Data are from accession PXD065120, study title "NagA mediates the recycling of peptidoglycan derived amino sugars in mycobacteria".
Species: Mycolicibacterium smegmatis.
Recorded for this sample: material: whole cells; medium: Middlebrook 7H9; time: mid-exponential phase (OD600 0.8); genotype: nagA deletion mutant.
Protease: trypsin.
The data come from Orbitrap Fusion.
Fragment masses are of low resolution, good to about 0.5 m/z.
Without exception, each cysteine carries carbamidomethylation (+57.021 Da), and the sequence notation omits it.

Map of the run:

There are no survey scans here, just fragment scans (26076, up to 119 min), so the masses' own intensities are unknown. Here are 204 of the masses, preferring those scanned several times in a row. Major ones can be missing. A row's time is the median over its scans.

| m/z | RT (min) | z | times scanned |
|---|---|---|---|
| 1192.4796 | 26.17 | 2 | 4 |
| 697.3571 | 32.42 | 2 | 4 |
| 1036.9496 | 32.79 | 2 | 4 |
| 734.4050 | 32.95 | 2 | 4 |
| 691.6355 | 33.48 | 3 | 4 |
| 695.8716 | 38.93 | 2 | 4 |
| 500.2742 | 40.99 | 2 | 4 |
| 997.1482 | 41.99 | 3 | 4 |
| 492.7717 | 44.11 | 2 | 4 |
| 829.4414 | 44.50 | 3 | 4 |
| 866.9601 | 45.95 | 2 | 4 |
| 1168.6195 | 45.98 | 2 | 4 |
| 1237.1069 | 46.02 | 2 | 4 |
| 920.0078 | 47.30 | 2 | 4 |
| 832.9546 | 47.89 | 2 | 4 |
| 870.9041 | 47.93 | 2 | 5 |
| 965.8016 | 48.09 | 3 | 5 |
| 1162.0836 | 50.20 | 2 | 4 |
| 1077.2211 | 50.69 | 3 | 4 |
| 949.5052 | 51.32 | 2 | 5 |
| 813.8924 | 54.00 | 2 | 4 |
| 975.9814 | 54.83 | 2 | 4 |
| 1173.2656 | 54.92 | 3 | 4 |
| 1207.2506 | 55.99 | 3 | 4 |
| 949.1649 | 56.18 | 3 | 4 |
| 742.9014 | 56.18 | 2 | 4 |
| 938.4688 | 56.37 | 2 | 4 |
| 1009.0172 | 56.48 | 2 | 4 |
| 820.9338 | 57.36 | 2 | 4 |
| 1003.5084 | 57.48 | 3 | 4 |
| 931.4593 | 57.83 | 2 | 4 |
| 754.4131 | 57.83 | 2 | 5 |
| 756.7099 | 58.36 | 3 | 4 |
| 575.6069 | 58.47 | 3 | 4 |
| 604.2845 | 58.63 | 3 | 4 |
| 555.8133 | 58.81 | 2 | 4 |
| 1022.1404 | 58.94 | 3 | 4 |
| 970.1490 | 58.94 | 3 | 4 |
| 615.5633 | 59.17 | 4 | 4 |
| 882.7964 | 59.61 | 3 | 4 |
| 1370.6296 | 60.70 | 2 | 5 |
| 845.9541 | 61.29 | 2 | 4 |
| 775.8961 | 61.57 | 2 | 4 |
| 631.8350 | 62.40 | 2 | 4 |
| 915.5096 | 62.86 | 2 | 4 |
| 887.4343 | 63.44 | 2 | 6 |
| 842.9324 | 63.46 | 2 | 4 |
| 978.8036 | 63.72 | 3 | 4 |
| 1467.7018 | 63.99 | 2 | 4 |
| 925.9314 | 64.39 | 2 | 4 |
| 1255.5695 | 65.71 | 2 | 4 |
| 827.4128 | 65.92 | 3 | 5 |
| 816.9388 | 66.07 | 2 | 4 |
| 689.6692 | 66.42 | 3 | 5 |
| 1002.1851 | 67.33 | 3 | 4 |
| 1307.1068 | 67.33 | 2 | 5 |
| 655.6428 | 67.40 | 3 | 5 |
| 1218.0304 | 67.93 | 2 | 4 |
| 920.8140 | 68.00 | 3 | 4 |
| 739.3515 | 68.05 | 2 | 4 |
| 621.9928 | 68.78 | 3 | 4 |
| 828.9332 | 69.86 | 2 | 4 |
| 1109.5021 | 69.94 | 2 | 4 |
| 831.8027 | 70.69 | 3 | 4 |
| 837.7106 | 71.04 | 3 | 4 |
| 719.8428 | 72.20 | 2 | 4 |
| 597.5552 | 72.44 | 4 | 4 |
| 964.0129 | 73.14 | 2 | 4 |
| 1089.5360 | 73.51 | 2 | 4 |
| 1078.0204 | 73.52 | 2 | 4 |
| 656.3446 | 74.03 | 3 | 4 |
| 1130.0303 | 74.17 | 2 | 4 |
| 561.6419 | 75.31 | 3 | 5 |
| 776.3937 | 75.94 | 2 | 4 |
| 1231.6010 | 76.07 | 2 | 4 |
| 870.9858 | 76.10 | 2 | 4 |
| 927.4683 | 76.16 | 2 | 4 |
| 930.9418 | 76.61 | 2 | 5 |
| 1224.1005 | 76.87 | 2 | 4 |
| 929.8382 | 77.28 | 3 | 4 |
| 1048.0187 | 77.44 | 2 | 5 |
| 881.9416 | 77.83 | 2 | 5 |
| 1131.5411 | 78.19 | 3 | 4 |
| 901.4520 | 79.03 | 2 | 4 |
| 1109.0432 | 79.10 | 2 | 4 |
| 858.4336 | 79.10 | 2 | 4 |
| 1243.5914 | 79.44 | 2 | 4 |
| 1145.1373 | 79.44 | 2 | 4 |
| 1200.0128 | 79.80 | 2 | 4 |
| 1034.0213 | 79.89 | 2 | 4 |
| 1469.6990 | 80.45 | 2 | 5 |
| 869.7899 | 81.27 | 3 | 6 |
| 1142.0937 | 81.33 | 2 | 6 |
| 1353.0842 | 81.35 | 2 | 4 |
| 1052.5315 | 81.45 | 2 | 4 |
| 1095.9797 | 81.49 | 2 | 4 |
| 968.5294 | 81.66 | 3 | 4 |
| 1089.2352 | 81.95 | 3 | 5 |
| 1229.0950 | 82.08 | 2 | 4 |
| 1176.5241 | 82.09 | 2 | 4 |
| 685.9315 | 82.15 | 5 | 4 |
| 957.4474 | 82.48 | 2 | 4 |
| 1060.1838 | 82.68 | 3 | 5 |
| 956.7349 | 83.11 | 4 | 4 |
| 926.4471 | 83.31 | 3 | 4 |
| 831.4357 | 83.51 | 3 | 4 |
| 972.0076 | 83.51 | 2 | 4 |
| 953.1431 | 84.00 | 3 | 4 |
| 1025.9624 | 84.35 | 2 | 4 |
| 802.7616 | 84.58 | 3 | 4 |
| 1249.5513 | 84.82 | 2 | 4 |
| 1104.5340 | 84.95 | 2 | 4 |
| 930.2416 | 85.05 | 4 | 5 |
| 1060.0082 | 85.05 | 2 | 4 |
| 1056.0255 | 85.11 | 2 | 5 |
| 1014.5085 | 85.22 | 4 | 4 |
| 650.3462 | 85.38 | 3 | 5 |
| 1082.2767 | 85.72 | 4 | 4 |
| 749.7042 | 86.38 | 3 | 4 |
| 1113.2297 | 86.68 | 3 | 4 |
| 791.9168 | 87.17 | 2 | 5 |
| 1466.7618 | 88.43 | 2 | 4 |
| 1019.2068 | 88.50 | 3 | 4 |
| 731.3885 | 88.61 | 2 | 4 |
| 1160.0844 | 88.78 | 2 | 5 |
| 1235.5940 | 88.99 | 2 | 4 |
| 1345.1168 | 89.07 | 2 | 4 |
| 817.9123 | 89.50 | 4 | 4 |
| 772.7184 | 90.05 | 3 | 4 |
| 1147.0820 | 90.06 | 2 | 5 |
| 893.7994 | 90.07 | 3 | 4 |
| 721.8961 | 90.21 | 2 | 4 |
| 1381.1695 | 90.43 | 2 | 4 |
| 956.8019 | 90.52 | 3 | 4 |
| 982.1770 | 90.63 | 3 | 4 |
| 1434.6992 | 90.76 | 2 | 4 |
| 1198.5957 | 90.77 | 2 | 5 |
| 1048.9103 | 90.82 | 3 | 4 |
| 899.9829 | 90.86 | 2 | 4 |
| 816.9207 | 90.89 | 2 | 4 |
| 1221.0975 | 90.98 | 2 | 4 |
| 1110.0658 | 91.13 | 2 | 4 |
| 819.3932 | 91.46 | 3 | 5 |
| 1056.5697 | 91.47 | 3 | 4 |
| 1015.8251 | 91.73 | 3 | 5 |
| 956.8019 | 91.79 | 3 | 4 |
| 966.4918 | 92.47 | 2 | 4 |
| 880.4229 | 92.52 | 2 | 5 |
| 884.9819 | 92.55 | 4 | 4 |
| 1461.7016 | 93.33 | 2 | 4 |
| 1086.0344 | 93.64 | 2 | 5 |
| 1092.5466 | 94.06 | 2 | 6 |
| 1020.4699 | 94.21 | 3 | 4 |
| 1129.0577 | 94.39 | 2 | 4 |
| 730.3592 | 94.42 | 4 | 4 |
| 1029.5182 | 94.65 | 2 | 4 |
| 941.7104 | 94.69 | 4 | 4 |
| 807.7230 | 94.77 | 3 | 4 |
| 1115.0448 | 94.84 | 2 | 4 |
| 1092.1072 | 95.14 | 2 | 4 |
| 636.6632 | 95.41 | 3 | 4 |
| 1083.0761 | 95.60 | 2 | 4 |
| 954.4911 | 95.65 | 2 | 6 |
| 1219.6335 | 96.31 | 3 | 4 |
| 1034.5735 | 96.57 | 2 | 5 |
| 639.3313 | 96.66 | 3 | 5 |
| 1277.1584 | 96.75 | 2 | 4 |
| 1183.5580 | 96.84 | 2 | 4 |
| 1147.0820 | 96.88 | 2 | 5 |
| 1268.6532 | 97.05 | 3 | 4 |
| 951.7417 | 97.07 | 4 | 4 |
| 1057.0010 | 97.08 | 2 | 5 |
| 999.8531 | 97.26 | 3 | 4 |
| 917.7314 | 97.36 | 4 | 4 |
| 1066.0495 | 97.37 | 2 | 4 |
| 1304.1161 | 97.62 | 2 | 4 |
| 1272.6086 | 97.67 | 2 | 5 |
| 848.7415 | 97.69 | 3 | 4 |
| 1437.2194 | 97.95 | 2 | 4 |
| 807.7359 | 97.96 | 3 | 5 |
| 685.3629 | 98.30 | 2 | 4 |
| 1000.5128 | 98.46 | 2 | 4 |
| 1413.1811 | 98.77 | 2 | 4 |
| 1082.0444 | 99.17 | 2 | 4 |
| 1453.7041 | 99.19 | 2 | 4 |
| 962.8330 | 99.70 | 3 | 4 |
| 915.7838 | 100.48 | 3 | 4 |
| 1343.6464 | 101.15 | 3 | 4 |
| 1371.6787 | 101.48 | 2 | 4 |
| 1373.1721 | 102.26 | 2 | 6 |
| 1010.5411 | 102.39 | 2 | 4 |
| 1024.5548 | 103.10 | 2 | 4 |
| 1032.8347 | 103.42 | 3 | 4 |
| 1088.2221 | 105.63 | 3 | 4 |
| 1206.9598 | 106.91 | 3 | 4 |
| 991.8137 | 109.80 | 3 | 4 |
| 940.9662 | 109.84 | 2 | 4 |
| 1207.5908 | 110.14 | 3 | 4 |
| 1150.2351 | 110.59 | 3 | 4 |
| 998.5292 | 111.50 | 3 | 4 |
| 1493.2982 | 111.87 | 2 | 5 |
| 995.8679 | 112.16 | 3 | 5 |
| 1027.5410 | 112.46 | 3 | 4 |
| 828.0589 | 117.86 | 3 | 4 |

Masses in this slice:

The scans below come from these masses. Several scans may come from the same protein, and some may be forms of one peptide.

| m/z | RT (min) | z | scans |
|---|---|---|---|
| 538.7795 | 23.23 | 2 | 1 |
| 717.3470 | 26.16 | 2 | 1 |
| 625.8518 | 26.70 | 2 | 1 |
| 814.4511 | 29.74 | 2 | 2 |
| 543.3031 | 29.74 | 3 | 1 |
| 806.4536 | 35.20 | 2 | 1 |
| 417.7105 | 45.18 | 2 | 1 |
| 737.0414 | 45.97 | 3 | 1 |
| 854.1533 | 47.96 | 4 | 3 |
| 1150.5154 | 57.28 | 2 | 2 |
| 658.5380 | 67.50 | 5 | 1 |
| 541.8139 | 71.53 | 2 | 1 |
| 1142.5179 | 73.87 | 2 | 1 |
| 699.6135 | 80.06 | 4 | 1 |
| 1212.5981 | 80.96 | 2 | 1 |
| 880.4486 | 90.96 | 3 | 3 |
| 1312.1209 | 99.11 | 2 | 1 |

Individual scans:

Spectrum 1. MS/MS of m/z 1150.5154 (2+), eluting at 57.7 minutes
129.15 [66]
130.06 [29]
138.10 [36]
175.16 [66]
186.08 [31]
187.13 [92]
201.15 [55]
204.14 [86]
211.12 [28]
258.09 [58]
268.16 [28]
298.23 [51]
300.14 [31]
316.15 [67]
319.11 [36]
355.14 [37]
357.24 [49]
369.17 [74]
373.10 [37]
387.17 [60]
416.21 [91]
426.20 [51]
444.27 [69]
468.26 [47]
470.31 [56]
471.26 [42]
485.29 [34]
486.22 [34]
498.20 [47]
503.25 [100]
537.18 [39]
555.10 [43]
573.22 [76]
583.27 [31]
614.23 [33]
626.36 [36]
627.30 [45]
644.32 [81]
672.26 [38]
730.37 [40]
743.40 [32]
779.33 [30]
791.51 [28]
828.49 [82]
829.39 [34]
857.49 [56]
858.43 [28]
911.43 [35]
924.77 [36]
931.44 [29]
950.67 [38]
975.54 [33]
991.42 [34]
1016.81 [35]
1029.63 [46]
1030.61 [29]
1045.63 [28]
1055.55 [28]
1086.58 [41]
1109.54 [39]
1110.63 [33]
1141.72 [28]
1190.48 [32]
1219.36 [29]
Best hit: GEEGAEVAPGLAEDM(ox)PEVSPDGK
Certainty: 99%
Ions assigned:
129.15: y1-H2O
187.13: b2
204.14: y2
316.15: b3
319.11: y3
355.14: b4-H2O
373.10: b4
416.21: y4
426.20: b5-H2O
444.27: b5
503.25: y5
573.22: b6
672.26: b7
743.40: b8
779.33: y15²⁺
828.49: y8
829.39: y8 isotope
975.54: y9
1141.72: precursor-H2O²⁺
1219.36: y11

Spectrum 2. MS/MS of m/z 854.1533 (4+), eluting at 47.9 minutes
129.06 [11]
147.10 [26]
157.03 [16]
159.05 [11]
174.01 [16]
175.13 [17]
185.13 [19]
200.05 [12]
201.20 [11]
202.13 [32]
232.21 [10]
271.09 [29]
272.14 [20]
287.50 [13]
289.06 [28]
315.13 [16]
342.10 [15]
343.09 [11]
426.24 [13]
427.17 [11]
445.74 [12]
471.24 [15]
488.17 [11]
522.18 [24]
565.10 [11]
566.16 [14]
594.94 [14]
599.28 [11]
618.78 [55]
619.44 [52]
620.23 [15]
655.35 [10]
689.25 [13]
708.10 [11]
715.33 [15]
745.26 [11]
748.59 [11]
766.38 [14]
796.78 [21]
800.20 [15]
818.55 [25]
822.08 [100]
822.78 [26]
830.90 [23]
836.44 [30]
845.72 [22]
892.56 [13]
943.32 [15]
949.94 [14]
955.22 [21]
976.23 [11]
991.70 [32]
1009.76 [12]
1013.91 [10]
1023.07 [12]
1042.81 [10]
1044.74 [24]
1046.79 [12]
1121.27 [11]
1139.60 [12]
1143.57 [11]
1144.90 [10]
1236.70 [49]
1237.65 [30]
Best hit: SNSAQVTDIEQNKTDFM(ox)HDPPDADRLPEVK
Certainty: 99%
Ions assigned:
129.06: y1-H2O
147.10: y1
174.01: a2
185.13: b2-NH3
202.13: b2
271.09: b3-H2O
289.06: b3
342.10: b4-H2O
471.24: b5-NH3
488.17: b5
618.78: y11²⁺
818.55: y14²⁺
943.32: y24³⁺
949.94: y16²⁺
1023.07: b18-H2O²⁺
1042.81: y27³⁺ or y9
1121.27: y19²⁺
1139.60: y10
1236.70: y11
1237.65: y11 isotope

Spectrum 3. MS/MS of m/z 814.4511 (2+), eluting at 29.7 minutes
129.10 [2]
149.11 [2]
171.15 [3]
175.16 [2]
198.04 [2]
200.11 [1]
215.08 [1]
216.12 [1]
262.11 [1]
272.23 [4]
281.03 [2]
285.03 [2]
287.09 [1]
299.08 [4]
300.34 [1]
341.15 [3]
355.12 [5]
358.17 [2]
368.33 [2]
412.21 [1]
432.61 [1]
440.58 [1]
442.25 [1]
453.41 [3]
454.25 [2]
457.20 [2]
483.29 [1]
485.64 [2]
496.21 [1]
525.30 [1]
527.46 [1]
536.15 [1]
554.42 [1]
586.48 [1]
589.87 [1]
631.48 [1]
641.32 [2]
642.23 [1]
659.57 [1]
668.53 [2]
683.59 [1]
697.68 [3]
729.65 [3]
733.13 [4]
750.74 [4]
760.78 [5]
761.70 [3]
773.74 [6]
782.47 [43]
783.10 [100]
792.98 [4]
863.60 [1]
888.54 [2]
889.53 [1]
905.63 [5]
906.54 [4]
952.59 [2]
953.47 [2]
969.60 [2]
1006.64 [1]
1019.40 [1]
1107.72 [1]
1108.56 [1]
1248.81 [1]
Best hit: VAQSATTPVM(ox)VVRPR
Certainty: 90%
Ions assigned:
171.15: b2
175.16: y1
272.23: y2
299.08: b3
729.65: y13²⁺
952.59: y8-NH3
953.47: y8-NH3 isotope

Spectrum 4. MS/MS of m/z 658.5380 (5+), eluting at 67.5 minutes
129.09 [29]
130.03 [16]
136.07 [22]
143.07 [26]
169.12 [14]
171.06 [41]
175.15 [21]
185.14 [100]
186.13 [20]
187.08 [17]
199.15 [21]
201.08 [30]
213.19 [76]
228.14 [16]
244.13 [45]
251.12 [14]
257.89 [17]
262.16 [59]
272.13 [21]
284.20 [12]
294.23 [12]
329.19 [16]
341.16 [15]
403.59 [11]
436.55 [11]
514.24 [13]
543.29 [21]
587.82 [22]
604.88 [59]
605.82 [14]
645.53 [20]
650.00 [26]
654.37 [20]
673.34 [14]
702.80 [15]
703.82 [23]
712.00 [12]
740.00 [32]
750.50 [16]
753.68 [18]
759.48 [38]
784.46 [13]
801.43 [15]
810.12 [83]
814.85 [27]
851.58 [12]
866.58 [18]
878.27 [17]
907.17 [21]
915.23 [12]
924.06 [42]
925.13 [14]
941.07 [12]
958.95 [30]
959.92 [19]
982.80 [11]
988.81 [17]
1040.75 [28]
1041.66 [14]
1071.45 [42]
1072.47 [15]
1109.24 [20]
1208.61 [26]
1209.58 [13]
Best hit: VLLGSTSTSLLHYASGPVVVVHGDDQAAHDSR
Certainty: 99%
Ions assigned:
136.07: imm(Y)
175.15: y1
185.14: a2
213.19: b2
244.13: y2-H2O
257.89: y4²⁺
262.16: y2
514.24: y4
604.88: y11²⁺
654.37: y12²⁺
703.82: y13²⁺
740.00: y21³⁺
759.48: b8
784.46: y7
851.58: y16²⁺
958.95: y19²⁺
988.81: y29³⁺
1040.75: y20²⁺
1071.45: y10
1072.47: y10 isotope
1109.24: y21²⁺
1208.61: y11
1209.58: y11 isotope

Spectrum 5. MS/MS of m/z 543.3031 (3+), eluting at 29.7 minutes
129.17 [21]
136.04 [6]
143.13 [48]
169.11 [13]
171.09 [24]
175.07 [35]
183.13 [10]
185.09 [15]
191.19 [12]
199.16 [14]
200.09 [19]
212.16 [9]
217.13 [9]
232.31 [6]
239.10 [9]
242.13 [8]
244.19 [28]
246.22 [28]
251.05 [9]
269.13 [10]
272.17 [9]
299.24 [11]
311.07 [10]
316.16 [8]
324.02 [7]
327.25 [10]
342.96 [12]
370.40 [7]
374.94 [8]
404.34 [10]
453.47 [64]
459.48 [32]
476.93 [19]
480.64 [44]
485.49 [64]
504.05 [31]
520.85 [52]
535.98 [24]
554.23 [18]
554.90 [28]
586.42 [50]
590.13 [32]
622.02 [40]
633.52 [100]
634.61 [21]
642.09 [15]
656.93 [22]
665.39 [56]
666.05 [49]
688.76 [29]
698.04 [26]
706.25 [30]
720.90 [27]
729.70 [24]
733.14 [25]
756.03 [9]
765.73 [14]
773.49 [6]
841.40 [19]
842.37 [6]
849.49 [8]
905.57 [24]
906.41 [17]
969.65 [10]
The same neutral mass as scan 3, at another charge and at about the same time. The peaks in common include scan 3's b2, b3, y1, y2 and y13²⁺.
Best hit: VAQSATTPVM(ox)VVRPR
Certainty: 99%
Ions assigned:
143.13: a2
171.09: b2
175.07: y1
272.17: y2
299.24: b3
324.02: y8³⁺
485.49: y8²⁺
535.98: y9²⁺
586.42: y10²⁺
622.02: y11²⁺
665.39: y12²⁺
729.70: y13²⁺
773.49: y6
969.65: y8

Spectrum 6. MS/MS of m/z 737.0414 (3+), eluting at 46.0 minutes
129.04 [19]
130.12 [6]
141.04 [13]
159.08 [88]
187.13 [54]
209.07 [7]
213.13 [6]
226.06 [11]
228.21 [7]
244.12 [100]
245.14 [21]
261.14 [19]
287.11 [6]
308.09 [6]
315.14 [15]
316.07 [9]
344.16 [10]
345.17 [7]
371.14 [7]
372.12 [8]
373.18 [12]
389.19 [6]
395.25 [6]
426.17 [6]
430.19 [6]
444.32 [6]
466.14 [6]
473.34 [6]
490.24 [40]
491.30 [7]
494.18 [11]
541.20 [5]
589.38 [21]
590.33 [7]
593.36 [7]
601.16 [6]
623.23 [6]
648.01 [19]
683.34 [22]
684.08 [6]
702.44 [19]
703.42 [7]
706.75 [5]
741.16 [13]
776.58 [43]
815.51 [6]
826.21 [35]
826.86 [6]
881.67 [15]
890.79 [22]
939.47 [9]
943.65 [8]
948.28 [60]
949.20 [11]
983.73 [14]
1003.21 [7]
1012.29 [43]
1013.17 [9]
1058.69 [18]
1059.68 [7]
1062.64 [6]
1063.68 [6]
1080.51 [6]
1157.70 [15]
Best hit: DAGADEVADAHVDKIIVTQNK
Certainty: 99%
Ions assigned:
129.04: y1-H2O
159.08: a2
187.13: b2
226.06: b3-H2O
244.12: b3
261.14: y2
287.11: a4
315.14: b4
371.14: y3-H2O
372.12: y3-NH3
389.19: y3
430.19: b5
473.34: y4-NH3
490.24: y4
491.30: y4 isotope
541.20: b6-H2O
589.38: y5
590.33: y5 isotope
648.01: y11²⁺
683.34: y12²⁺
702.44: y6
703.42: y6 isotope
741.16: y13²⁺
776.58: y14²⁺
815.51: y7
826.21: y15²⁺
881.67: y16-H2O²⁺
890.79: y16²⁺
939.47: y17-NH3²⁺ or y17-H2O²⁺
943.65: y8
948.28: y17²⁺
983.73: y18²⁺
1003.21: y19-H2O²⁺
1012.29: y19²⁺
1058.69: y9
1059.68: y9 isotope
1157.70: y10

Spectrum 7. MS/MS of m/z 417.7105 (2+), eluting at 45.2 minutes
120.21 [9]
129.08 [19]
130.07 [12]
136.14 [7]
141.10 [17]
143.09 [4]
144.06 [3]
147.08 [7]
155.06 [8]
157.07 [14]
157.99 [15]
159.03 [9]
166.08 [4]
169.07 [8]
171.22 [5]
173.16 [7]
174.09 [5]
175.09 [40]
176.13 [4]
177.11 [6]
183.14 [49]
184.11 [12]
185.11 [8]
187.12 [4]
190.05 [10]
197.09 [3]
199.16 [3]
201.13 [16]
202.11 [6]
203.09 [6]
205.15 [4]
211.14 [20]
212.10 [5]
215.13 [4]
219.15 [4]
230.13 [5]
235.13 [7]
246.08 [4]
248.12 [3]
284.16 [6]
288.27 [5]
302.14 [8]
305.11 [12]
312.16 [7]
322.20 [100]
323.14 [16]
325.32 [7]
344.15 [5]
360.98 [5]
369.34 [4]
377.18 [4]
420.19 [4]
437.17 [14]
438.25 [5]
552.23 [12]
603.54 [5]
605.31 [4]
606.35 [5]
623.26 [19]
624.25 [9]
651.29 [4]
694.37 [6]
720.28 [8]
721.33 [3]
Best hit: IPSSQM(ox)R
Certainty: 30%
Ions assigned:
157.07: y1-H2O
157.99: y1-NH3
175.09: y1
183.14: a2
211.14: b2
305.11: y2-NH3
322.20: y2

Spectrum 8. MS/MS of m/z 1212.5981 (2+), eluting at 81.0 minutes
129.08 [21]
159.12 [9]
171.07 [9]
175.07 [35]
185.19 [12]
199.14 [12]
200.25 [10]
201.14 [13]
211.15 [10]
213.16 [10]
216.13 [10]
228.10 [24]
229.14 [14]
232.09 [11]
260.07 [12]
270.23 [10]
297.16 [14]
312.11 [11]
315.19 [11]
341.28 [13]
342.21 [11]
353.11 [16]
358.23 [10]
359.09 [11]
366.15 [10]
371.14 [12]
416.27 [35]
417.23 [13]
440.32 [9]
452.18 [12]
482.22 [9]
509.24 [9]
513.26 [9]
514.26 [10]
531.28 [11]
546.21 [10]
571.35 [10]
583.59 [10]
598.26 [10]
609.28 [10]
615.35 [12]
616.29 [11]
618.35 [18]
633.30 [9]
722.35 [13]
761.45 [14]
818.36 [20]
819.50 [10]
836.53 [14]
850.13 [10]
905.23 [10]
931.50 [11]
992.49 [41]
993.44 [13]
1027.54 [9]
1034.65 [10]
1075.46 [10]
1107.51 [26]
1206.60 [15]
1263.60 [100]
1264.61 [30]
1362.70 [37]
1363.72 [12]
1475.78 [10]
Best hit: VQSATEYGILVGVDSSAESDAAVR
Certainty: 99%
Ions assigned:
175.07: y1
211.15: b2-NH3
228.10: b2
297.16: b3-H2O
315.19: b3
358.23: a4
416.27: y4
417.23: y4 isotope
513.26: y5-H2O
514.26: y5-NH3
531.28: y5
598.26: b6-H2O
616.29: b6
618.35: y6
761.45: b7-H2O
818.36: b8-H2O or y8
836.53: b8
931.50: b9-H2O
992.49: y10
993.44: y10 isotope
1034.65: a10
1107.51: y11
1206.60: y12
1263.60: y13
1264.61: y13 isotope
1362.70: y14
1363.72: y14 isotope
1475.78: y15

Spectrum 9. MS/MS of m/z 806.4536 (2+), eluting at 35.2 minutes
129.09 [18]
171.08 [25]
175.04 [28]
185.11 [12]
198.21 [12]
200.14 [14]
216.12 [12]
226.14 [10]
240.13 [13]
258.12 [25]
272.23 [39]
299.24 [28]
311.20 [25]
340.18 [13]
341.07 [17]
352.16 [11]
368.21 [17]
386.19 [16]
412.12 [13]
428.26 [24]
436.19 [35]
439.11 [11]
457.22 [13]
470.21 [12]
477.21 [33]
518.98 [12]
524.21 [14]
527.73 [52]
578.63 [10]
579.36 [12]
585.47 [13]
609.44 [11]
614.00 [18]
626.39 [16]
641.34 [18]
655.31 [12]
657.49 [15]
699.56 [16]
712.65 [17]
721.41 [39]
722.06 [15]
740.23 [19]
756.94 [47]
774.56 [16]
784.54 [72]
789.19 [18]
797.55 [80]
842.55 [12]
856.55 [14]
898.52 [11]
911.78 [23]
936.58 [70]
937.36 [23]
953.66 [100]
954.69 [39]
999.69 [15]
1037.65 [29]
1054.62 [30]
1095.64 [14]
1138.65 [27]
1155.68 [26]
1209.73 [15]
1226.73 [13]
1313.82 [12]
Relative to scan 5, this peptide measures about 15.99 Da lighter. Shared peaks include that scan's b2, b3, y1 and y2. Moved by the same mass, divided by the ion's charge: that scan's y8 to 953.66, y8²⁺ to 477.21, y9²⁺ to 527.73, y10²⁺ to 578.63, y11²⁺ to 614.00.
Best hit: VAQSATTPVMVVRPR
Certainty: 99%
Ions assigned:
171.08: b2
175.04: y1
272.23: y2
299.24: b3
368.21: b4-H2O
386.19: b4
428.26: y3
457.22: b5
477.21: y8²⁺
527.73: y9²⁺
578.63: y10²⁺
609.44: y5-NH3
614.00: y11²⁺
626.39: y5
641.34: b7-H2O
657.49: y12²⁺
721.41: y13²⁺
756.94: y14²⁺
797.55: precursor-H2O²⁺
856.55: y7
936.58: y8-NH3
953.66: y8
954.69: y8 isotope
1037.65: y9-NH3
1054.62: y9
1138.65: y10-NH3
1155.68: y10
1209.73: y11-NH3
1226.73: y11
1313.82: y12

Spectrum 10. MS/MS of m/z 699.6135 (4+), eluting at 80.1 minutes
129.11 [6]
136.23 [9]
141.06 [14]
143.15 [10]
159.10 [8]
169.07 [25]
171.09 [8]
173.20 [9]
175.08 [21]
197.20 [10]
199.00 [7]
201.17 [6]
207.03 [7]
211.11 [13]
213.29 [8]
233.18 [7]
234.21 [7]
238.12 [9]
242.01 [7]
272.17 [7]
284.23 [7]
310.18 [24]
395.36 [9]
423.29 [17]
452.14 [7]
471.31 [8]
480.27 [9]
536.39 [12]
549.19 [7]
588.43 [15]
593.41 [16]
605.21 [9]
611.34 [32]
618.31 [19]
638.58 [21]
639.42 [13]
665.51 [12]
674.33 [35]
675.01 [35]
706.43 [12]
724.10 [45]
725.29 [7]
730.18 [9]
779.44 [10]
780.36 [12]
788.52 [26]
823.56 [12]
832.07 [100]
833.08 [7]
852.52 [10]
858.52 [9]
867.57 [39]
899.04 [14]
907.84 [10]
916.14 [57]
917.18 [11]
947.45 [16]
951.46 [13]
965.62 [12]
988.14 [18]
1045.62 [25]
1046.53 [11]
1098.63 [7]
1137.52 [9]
Best hit: LPVLLGIDGSPASEVATSHAFDEASRR
Certainty: 98%
Ions assigned:
175.08: y1
211.11: b2
310.18: b3
423.29: b4
471.31: y4-H2O
536.39: b5
588.43: y10²⁺
593.41: b6
611.34: b13²⁺ or y17³⁺
618.31: y5
674.33: y12²⁺
706.43: b7
724.10: y13²⁺
779.44: y14-H2O²⁺
788.52: y14²⁺
832.07: y15²⁺
858.52: y16-H2O²⁺
867.57: y16²⁺
916.14: y17²⁺
947.45: b10-H2O
951.46: y8
965.62: b10
988.14: y19²⁺
1045.62: y20²⁺

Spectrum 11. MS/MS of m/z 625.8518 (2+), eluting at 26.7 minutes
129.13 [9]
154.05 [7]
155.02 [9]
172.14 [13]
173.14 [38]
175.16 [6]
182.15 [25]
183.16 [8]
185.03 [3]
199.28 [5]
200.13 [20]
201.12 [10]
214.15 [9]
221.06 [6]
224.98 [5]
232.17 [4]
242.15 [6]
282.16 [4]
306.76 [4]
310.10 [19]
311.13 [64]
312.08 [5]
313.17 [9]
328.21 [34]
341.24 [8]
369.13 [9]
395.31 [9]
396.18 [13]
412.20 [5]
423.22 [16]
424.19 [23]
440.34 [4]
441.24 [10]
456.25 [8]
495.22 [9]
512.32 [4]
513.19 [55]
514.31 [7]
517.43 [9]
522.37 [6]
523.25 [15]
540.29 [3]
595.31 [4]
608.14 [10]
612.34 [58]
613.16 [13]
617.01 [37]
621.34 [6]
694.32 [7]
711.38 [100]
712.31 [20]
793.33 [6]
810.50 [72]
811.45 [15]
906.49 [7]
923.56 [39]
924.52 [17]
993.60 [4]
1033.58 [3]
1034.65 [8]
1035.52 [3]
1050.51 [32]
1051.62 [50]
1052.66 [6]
Best hit: QAQLVVVGSHGR
Certainty: 99%
Ions assigned:
172.14: a2
175.16: y1
182.15: b2-H2O
200.13: b2
214.15: y2-H2O
232.17: y2
306.76: y6²⁺
310.10: b3-H2O
311.13: b3-NH3
328.21: b3
369.13: y3
423.22: b4-H2O
424.19: b4-NH3
441.24: b4
456.25: y4
495.22: y5-H2O
512.32: a5
513.19: y5
514.31: y5 isotope
517.43: y10-H2O²⁺
522.37: b5-H2O
523.25: b5-NH3
540.29: b5
595.31: y6-NH3
612.34: y6
613.16: y6 isotope
617.01: precursor-H2O²⁺
621.34: b6-H2O
694.32: y7-NH3
711.38: y7
712.31: y7 isotope
810.50: y8
811.45: y8 isotope
906.49: y9-NH3
923.56: y9
924.52: y9 isotope
1033.58: y10-H2O
1034.65: y10-NH3
1035.52: y10-NH3 isotope
1051.62: y10
1052.66: y10 isotope

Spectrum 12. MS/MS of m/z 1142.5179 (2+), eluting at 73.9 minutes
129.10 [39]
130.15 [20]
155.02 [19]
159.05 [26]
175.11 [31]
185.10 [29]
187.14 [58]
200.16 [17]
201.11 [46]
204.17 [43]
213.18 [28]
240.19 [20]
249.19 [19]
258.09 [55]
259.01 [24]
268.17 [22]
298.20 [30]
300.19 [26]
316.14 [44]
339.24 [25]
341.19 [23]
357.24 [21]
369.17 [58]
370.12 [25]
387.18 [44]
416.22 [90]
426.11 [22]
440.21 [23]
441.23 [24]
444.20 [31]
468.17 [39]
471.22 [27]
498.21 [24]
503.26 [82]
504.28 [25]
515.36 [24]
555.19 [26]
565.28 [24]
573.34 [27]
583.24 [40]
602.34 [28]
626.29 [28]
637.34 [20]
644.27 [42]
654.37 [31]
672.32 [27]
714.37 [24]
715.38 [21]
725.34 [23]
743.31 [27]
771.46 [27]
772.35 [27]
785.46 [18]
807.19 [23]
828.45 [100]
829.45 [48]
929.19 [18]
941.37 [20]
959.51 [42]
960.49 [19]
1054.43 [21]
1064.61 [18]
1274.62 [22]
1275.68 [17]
Relative to scan 1, the neutral mass is about 15.99 Da lighter. The peaks in common include that scan's b5, b6, b7, b8, y2, y4, y5 and y8. Shifted by that mass, divided by the ion's charge: that scan's y9 to 959.51, y15²⁺ to 771.46.
Best hit: GEEGAEVAPGLAEDMPEVSPDGK
Certainty: 98%
Ions assigned:
129.10: y1-H2O
159.05: a2
187.14: b2
204.17: y2
298.20: b3-H2O
316.14: b3
416.22: y4
426.11: b5-H2O
444.20: b5
503.26: y5
504.28: y5 isotope
555.19: b6-H2O
573.34: b6
602.34: y6
644.27: a7
654.37: b7-H2O
672.32: b7
714.37: y7-NH3
725.34: b8-H2O
743.31: b8
771.46: y15²⁺
807.19: y16²⁺
828.45: y8
829.45: y8 isotope
941.37: y9-H2O
959.51: y9
960.49: y9 isotope
1274.62: y12
1275.68: y12 isotope

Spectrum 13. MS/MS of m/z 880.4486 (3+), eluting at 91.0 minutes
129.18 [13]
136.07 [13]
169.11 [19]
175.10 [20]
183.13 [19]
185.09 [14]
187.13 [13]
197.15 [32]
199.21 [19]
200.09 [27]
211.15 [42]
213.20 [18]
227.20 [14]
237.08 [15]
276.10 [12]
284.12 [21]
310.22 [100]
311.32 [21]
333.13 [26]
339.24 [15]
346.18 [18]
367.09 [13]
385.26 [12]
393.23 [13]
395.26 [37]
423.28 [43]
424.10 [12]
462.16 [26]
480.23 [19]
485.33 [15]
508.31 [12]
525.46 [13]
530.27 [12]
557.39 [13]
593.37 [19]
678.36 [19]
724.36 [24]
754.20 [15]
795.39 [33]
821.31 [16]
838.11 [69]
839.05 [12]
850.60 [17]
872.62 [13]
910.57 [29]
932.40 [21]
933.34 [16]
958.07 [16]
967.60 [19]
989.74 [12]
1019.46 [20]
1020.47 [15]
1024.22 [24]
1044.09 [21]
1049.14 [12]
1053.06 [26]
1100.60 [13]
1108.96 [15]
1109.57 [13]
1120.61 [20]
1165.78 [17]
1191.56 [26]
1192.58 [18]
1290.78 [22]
Against scan 10, the neutral mass is about 156.10 Da lighter. Recurring here: scan 10's b2, b3, b4, b6 and y1. Moved by the same mass, divided by the ion's charge: scan 10's y5 to 462.16 (y4 here), y8 to 795.39 (y7 here), y15²⁺ to 754.20 (y14²⁺ here), y17²⁺ to 838.11 (y16²⁺ here), y20²⁺ to 967.60 (y19²⁺ here).
Best hit: LPVLLGIDGSPASEVATSHAFDEASR
Certainty: 99%
Ions assigned:
175.10: y1
183.13: a2
211.15: b2
310.22: b3
333.13: y3
395.26: a4
423.28: b4
424.10: b4 isotope
462.16: y4
593.37: b6
724.36: y6
754.20: y14²⁺
795.39: y7
838.11: y16²⁺
850.60: a9
932.40: y8
933.34: y8 isotope
967.60: y19²⁺
1019.46: y9
1020.47: y9 isotope
1024.22: y20²⁺
1108.96: y22²⁺
1120.61: y10
1165.78: y23²⁺
1191.56: y11
1192.58: y11 isotope

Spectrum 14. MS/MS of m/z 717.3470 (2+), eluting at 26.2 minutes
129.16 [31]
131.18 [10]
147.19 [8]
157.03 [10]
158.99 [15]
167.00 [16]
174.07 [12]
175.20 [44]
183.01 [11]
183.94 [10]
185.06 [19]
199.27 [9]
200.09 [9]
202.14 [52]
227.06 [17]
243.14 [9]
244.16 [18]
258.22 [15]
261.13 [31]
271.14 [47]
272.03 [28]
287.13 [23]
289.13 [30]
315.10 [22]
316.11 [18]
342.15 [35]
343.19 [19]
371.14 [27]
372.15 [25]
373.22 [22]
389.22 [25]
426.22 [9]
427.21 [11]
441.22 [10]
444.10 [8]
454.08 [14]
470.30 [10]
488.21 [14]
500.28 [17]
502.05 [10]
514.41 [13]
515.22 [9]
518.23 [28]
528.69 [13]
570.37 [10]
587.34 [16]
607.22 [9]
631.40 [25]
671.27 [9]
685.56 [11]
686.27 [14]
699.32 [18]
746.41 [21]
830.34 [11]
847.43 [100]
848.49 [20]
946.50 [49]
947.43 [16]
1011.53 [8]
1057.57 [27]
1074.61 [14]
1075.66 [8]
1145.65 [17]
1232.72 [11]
Relative to scan 2, the neutral mass is about 1979.90 Da lighter. Shared peaks include that scan's b2, b3, b5 and y1.
Best hit: SNSAQVTDIEQNK
Certainty: 99%
Ions assigned:
129.16: y1-H2O
147.19: y1
174.07: a2
185.06: b2-NH3
202.14: b2
243.14: y2-H2O
244.16: y2-NH3
261.13: y2 or a3
271.14: b3-H2O
289.13: b3
342.15: b4-H2O
371.14: y3-H2O
389.22: y3
470.30: b5-H2O
488.21: b5
500.28: y4-H2O
518.23: y4
587.34: b6
631.40: y5
671.27: b7-NH3
746.41: y6
847.43: y7
848.49: y7 isotope
946.50: y8
947.43: y8 isotope
1057.57: y9-NH3
1074.61: y9
1075.66: y9 isotope
1145.65: y10
1232.72: y11

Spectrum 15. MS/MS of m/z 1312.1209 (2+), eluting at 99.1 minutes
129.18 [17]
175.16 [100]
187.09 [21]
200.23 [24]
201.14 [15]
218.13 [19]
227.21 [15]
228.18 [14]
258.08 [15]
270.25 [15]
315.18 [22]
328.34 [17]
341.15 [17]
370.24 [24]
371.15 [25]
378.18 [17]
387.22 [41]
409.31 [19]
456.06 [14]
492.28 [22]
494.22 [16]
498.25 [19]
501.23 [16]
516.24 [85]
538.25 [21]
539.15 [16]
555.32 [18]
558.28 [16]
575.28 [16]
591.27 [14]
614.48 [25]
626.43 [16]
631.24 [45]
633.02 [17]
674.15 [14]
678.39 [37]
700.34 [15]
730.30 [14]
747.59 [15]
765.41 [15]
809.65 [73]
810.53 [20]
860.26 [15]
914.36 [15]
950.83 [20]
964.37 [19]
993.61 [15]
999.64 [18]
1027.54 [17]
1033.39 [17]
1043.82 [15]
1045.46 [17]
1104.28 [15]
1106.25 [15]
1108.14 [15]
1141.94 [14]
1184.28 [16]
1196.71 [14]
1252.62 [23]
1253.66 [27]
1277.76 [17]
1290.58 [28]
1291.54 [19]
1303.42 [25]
Best hit: (pyro)-QLIAEANPADRDITVWTDDEPDR
Certainty: 90%
Ions assigned:
175.16: y1
387.22: y3
409.31: b4
498.25: y4-H2O
516.24: y4
538.25: b5
591.27: b6-H2O
631.24: y5
809.65: y13²⁺
1033.39: y8
1108.14: y19²⁺
1277.76: b12

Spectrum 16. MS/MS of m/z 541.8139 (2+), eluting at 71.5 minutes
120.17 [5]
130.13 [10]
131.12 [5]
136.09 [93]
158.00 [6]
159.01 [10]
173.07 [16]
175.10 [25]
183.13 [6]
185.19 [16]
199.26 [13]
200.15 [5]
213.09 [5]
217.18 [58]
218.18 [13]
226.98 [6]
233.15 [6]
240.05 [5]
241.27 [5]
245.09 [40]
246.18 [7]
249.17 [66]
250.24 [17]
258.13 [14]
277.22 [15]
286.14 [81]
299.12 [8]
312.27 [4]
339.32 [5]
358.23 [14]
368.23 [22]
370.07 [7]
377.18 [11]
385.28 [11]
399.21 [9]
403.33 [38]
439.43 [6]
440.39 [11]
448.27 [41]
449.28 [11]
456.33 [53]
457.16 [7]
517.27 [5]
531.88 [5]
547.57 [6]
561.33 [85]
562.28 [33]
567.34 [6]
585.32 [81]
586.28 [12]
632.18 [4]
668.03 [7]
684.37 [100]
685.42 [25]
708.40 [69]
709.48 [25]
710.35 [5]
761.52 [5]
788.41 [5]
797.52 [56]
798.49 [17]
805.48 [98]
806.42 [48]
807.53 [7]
Best hit: DGLLVEAPLR
Certainty: 99%
Ions assigned:
158.00: y1-NH3
173.07: b2
175.10: y1
258.13: a3
286.14: b3
368.23: y3-NH3
385.28: y3
399.21: b4
456.33: y4
457.16: y4 isotope
567.34: y5-H2O
585.32: y5
586.28: y5 isotope
684.37: y6
685.42: y6 isotope
797.52: y7
798.49: y7 isotope

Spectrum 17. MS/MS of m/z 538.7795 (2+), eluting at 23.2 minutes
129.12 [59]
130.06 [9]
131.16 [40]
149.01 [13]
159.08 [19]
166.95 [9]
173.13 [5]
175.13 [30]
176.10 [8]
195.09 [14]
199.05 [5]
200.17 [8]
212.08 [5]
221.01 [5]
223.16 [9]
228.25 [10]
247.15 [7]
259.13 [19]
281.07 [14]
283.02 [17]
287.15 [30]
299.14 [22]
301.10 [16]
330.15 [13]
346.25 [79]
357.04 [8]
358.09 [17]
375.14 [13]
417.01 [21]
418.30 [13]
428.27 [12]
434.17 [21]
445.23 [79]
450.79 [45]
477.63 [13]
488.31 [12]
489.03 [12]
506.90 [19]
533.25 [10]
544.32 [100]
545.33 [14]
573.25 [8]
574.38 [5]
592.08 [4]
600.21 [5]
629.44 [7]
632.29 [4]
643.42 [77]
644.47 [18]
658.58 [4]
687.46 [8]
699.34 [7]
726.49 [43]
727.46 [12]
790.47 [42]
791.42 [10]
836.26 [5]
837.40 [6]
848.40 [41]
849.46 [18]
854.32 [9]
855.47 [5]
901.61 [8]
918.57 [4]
Best hit: SAQM(ox)VVVGNR
Certainty: 99%
Ions assigned:
131.16: a2
159.08: b2
175.13: y1
259.13: a3
287.15: b3
346.25: y3
428.27: y4-NH3
434.17: b4
445.23: y4
533.25: b5
544.32: y5
545.33: y5 isotope
632.29: b6
643.42: y6
644.47: y6 isotope
790.47: y7
791.42: y7 isotope
901.61: y8-NH3
918.57: y8

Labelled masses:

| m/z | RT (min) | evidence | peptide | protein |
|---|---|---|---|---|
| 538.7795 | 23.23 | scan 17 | SAQM(ox)VVVGNR | MSMEG_3950 |
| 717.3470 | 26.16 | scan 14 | SNSAQVTDIEQNK | Extracellular solute-binding protein, family protein 5, putative (A0QQ65) |
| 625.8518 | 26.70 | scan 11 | QAQLVVVGSHGR | MSMEG_3950 |
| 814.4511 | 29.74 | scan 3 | VAQSATTPVM(ox)VVRPR | MSMEG_3950 |
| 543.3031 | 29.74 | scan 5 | VAQSATTPVM(ox)VVRPR | MSMEG_3950 |
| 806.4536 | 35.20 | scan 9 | VAQSATTPVMVVRPR | MSMEG_3950 |
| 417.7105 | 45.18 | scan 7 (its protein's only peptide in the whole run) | IPSSQM(ox)R (only a guess) | ripA, if the peptide is right (rests on one peptide) |
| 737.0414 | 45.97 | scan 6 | DAGADEVADAHVDKIIVTQNK | Extracellular solute-binding protein, family protein 5, putative (A0QQ65) |
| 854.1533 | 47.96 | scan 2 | SNSAQVTDIEQNKTDFM(ox)HDPPDADRLPEVK | Extracellular solute-binding protein, family protein 5, putative (A0QQ65) |
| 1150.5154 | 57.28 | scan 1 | GEEGAEVAPGLAEDM(ox)PEVSPDGK | Extracellular solute-binding protein, family protein 5, putative (A0QQ65) |
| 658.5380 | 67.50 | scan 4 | VLLGSTSTSLLHYASGPVVVVHGDDQAAHDSR | MSMEG_3950 |
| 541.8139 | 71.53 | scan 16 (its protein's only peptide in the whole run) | DGLLVEAPLR | FAD-dependent pyridine nucleotide-disulfide oxidoreductase (I7FDY6) (rests on one peptide) |
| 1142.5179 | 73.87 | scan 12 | GEEGAEVAPGLAEDMPEVSPDGK | Extracellular solute-binding protein, family protein 5, putative (A0QQ65) |
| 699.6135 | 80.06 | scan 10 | LPVLLGIDGSPASEVATSHAFDEASRR | MSMEG_3950 |
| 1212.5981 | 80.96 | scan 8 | VQSATEYGILVGVDSSAESDAAVR | MSMEG_3950 |
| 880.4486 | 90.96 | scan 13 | LPVLLGIDGSPASEVATSHAFDEASR | MSMEG_3950 |
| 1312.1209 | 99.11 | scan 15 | (pyro)-QLIAEANPADRDITVWTDDEPDR | Extracellular solute-binding protein, family protein 5, putative (A0QQ65) |

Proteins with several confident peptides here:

- Scans 1, 2, 6, 12, 14 and 15: 5 peptides of Extracellular solute-binding protein, family protein 5, putative (MSMEG_0643, A0QQ65). These scans cover residues 83-105, 243-293 and 376-398 of its 551 residues.
- Scans 3, 4, 5, 8, 9, 10, 11, 13 and 17: 7 peptides of Universal stress protein MSMEG_3950/MSMEI_3859 (MSMEG_3950, A0QZA1). These scans cover residues 2-25, 110-119, 127-185, 254-265 and 280-294 of its 294 residues.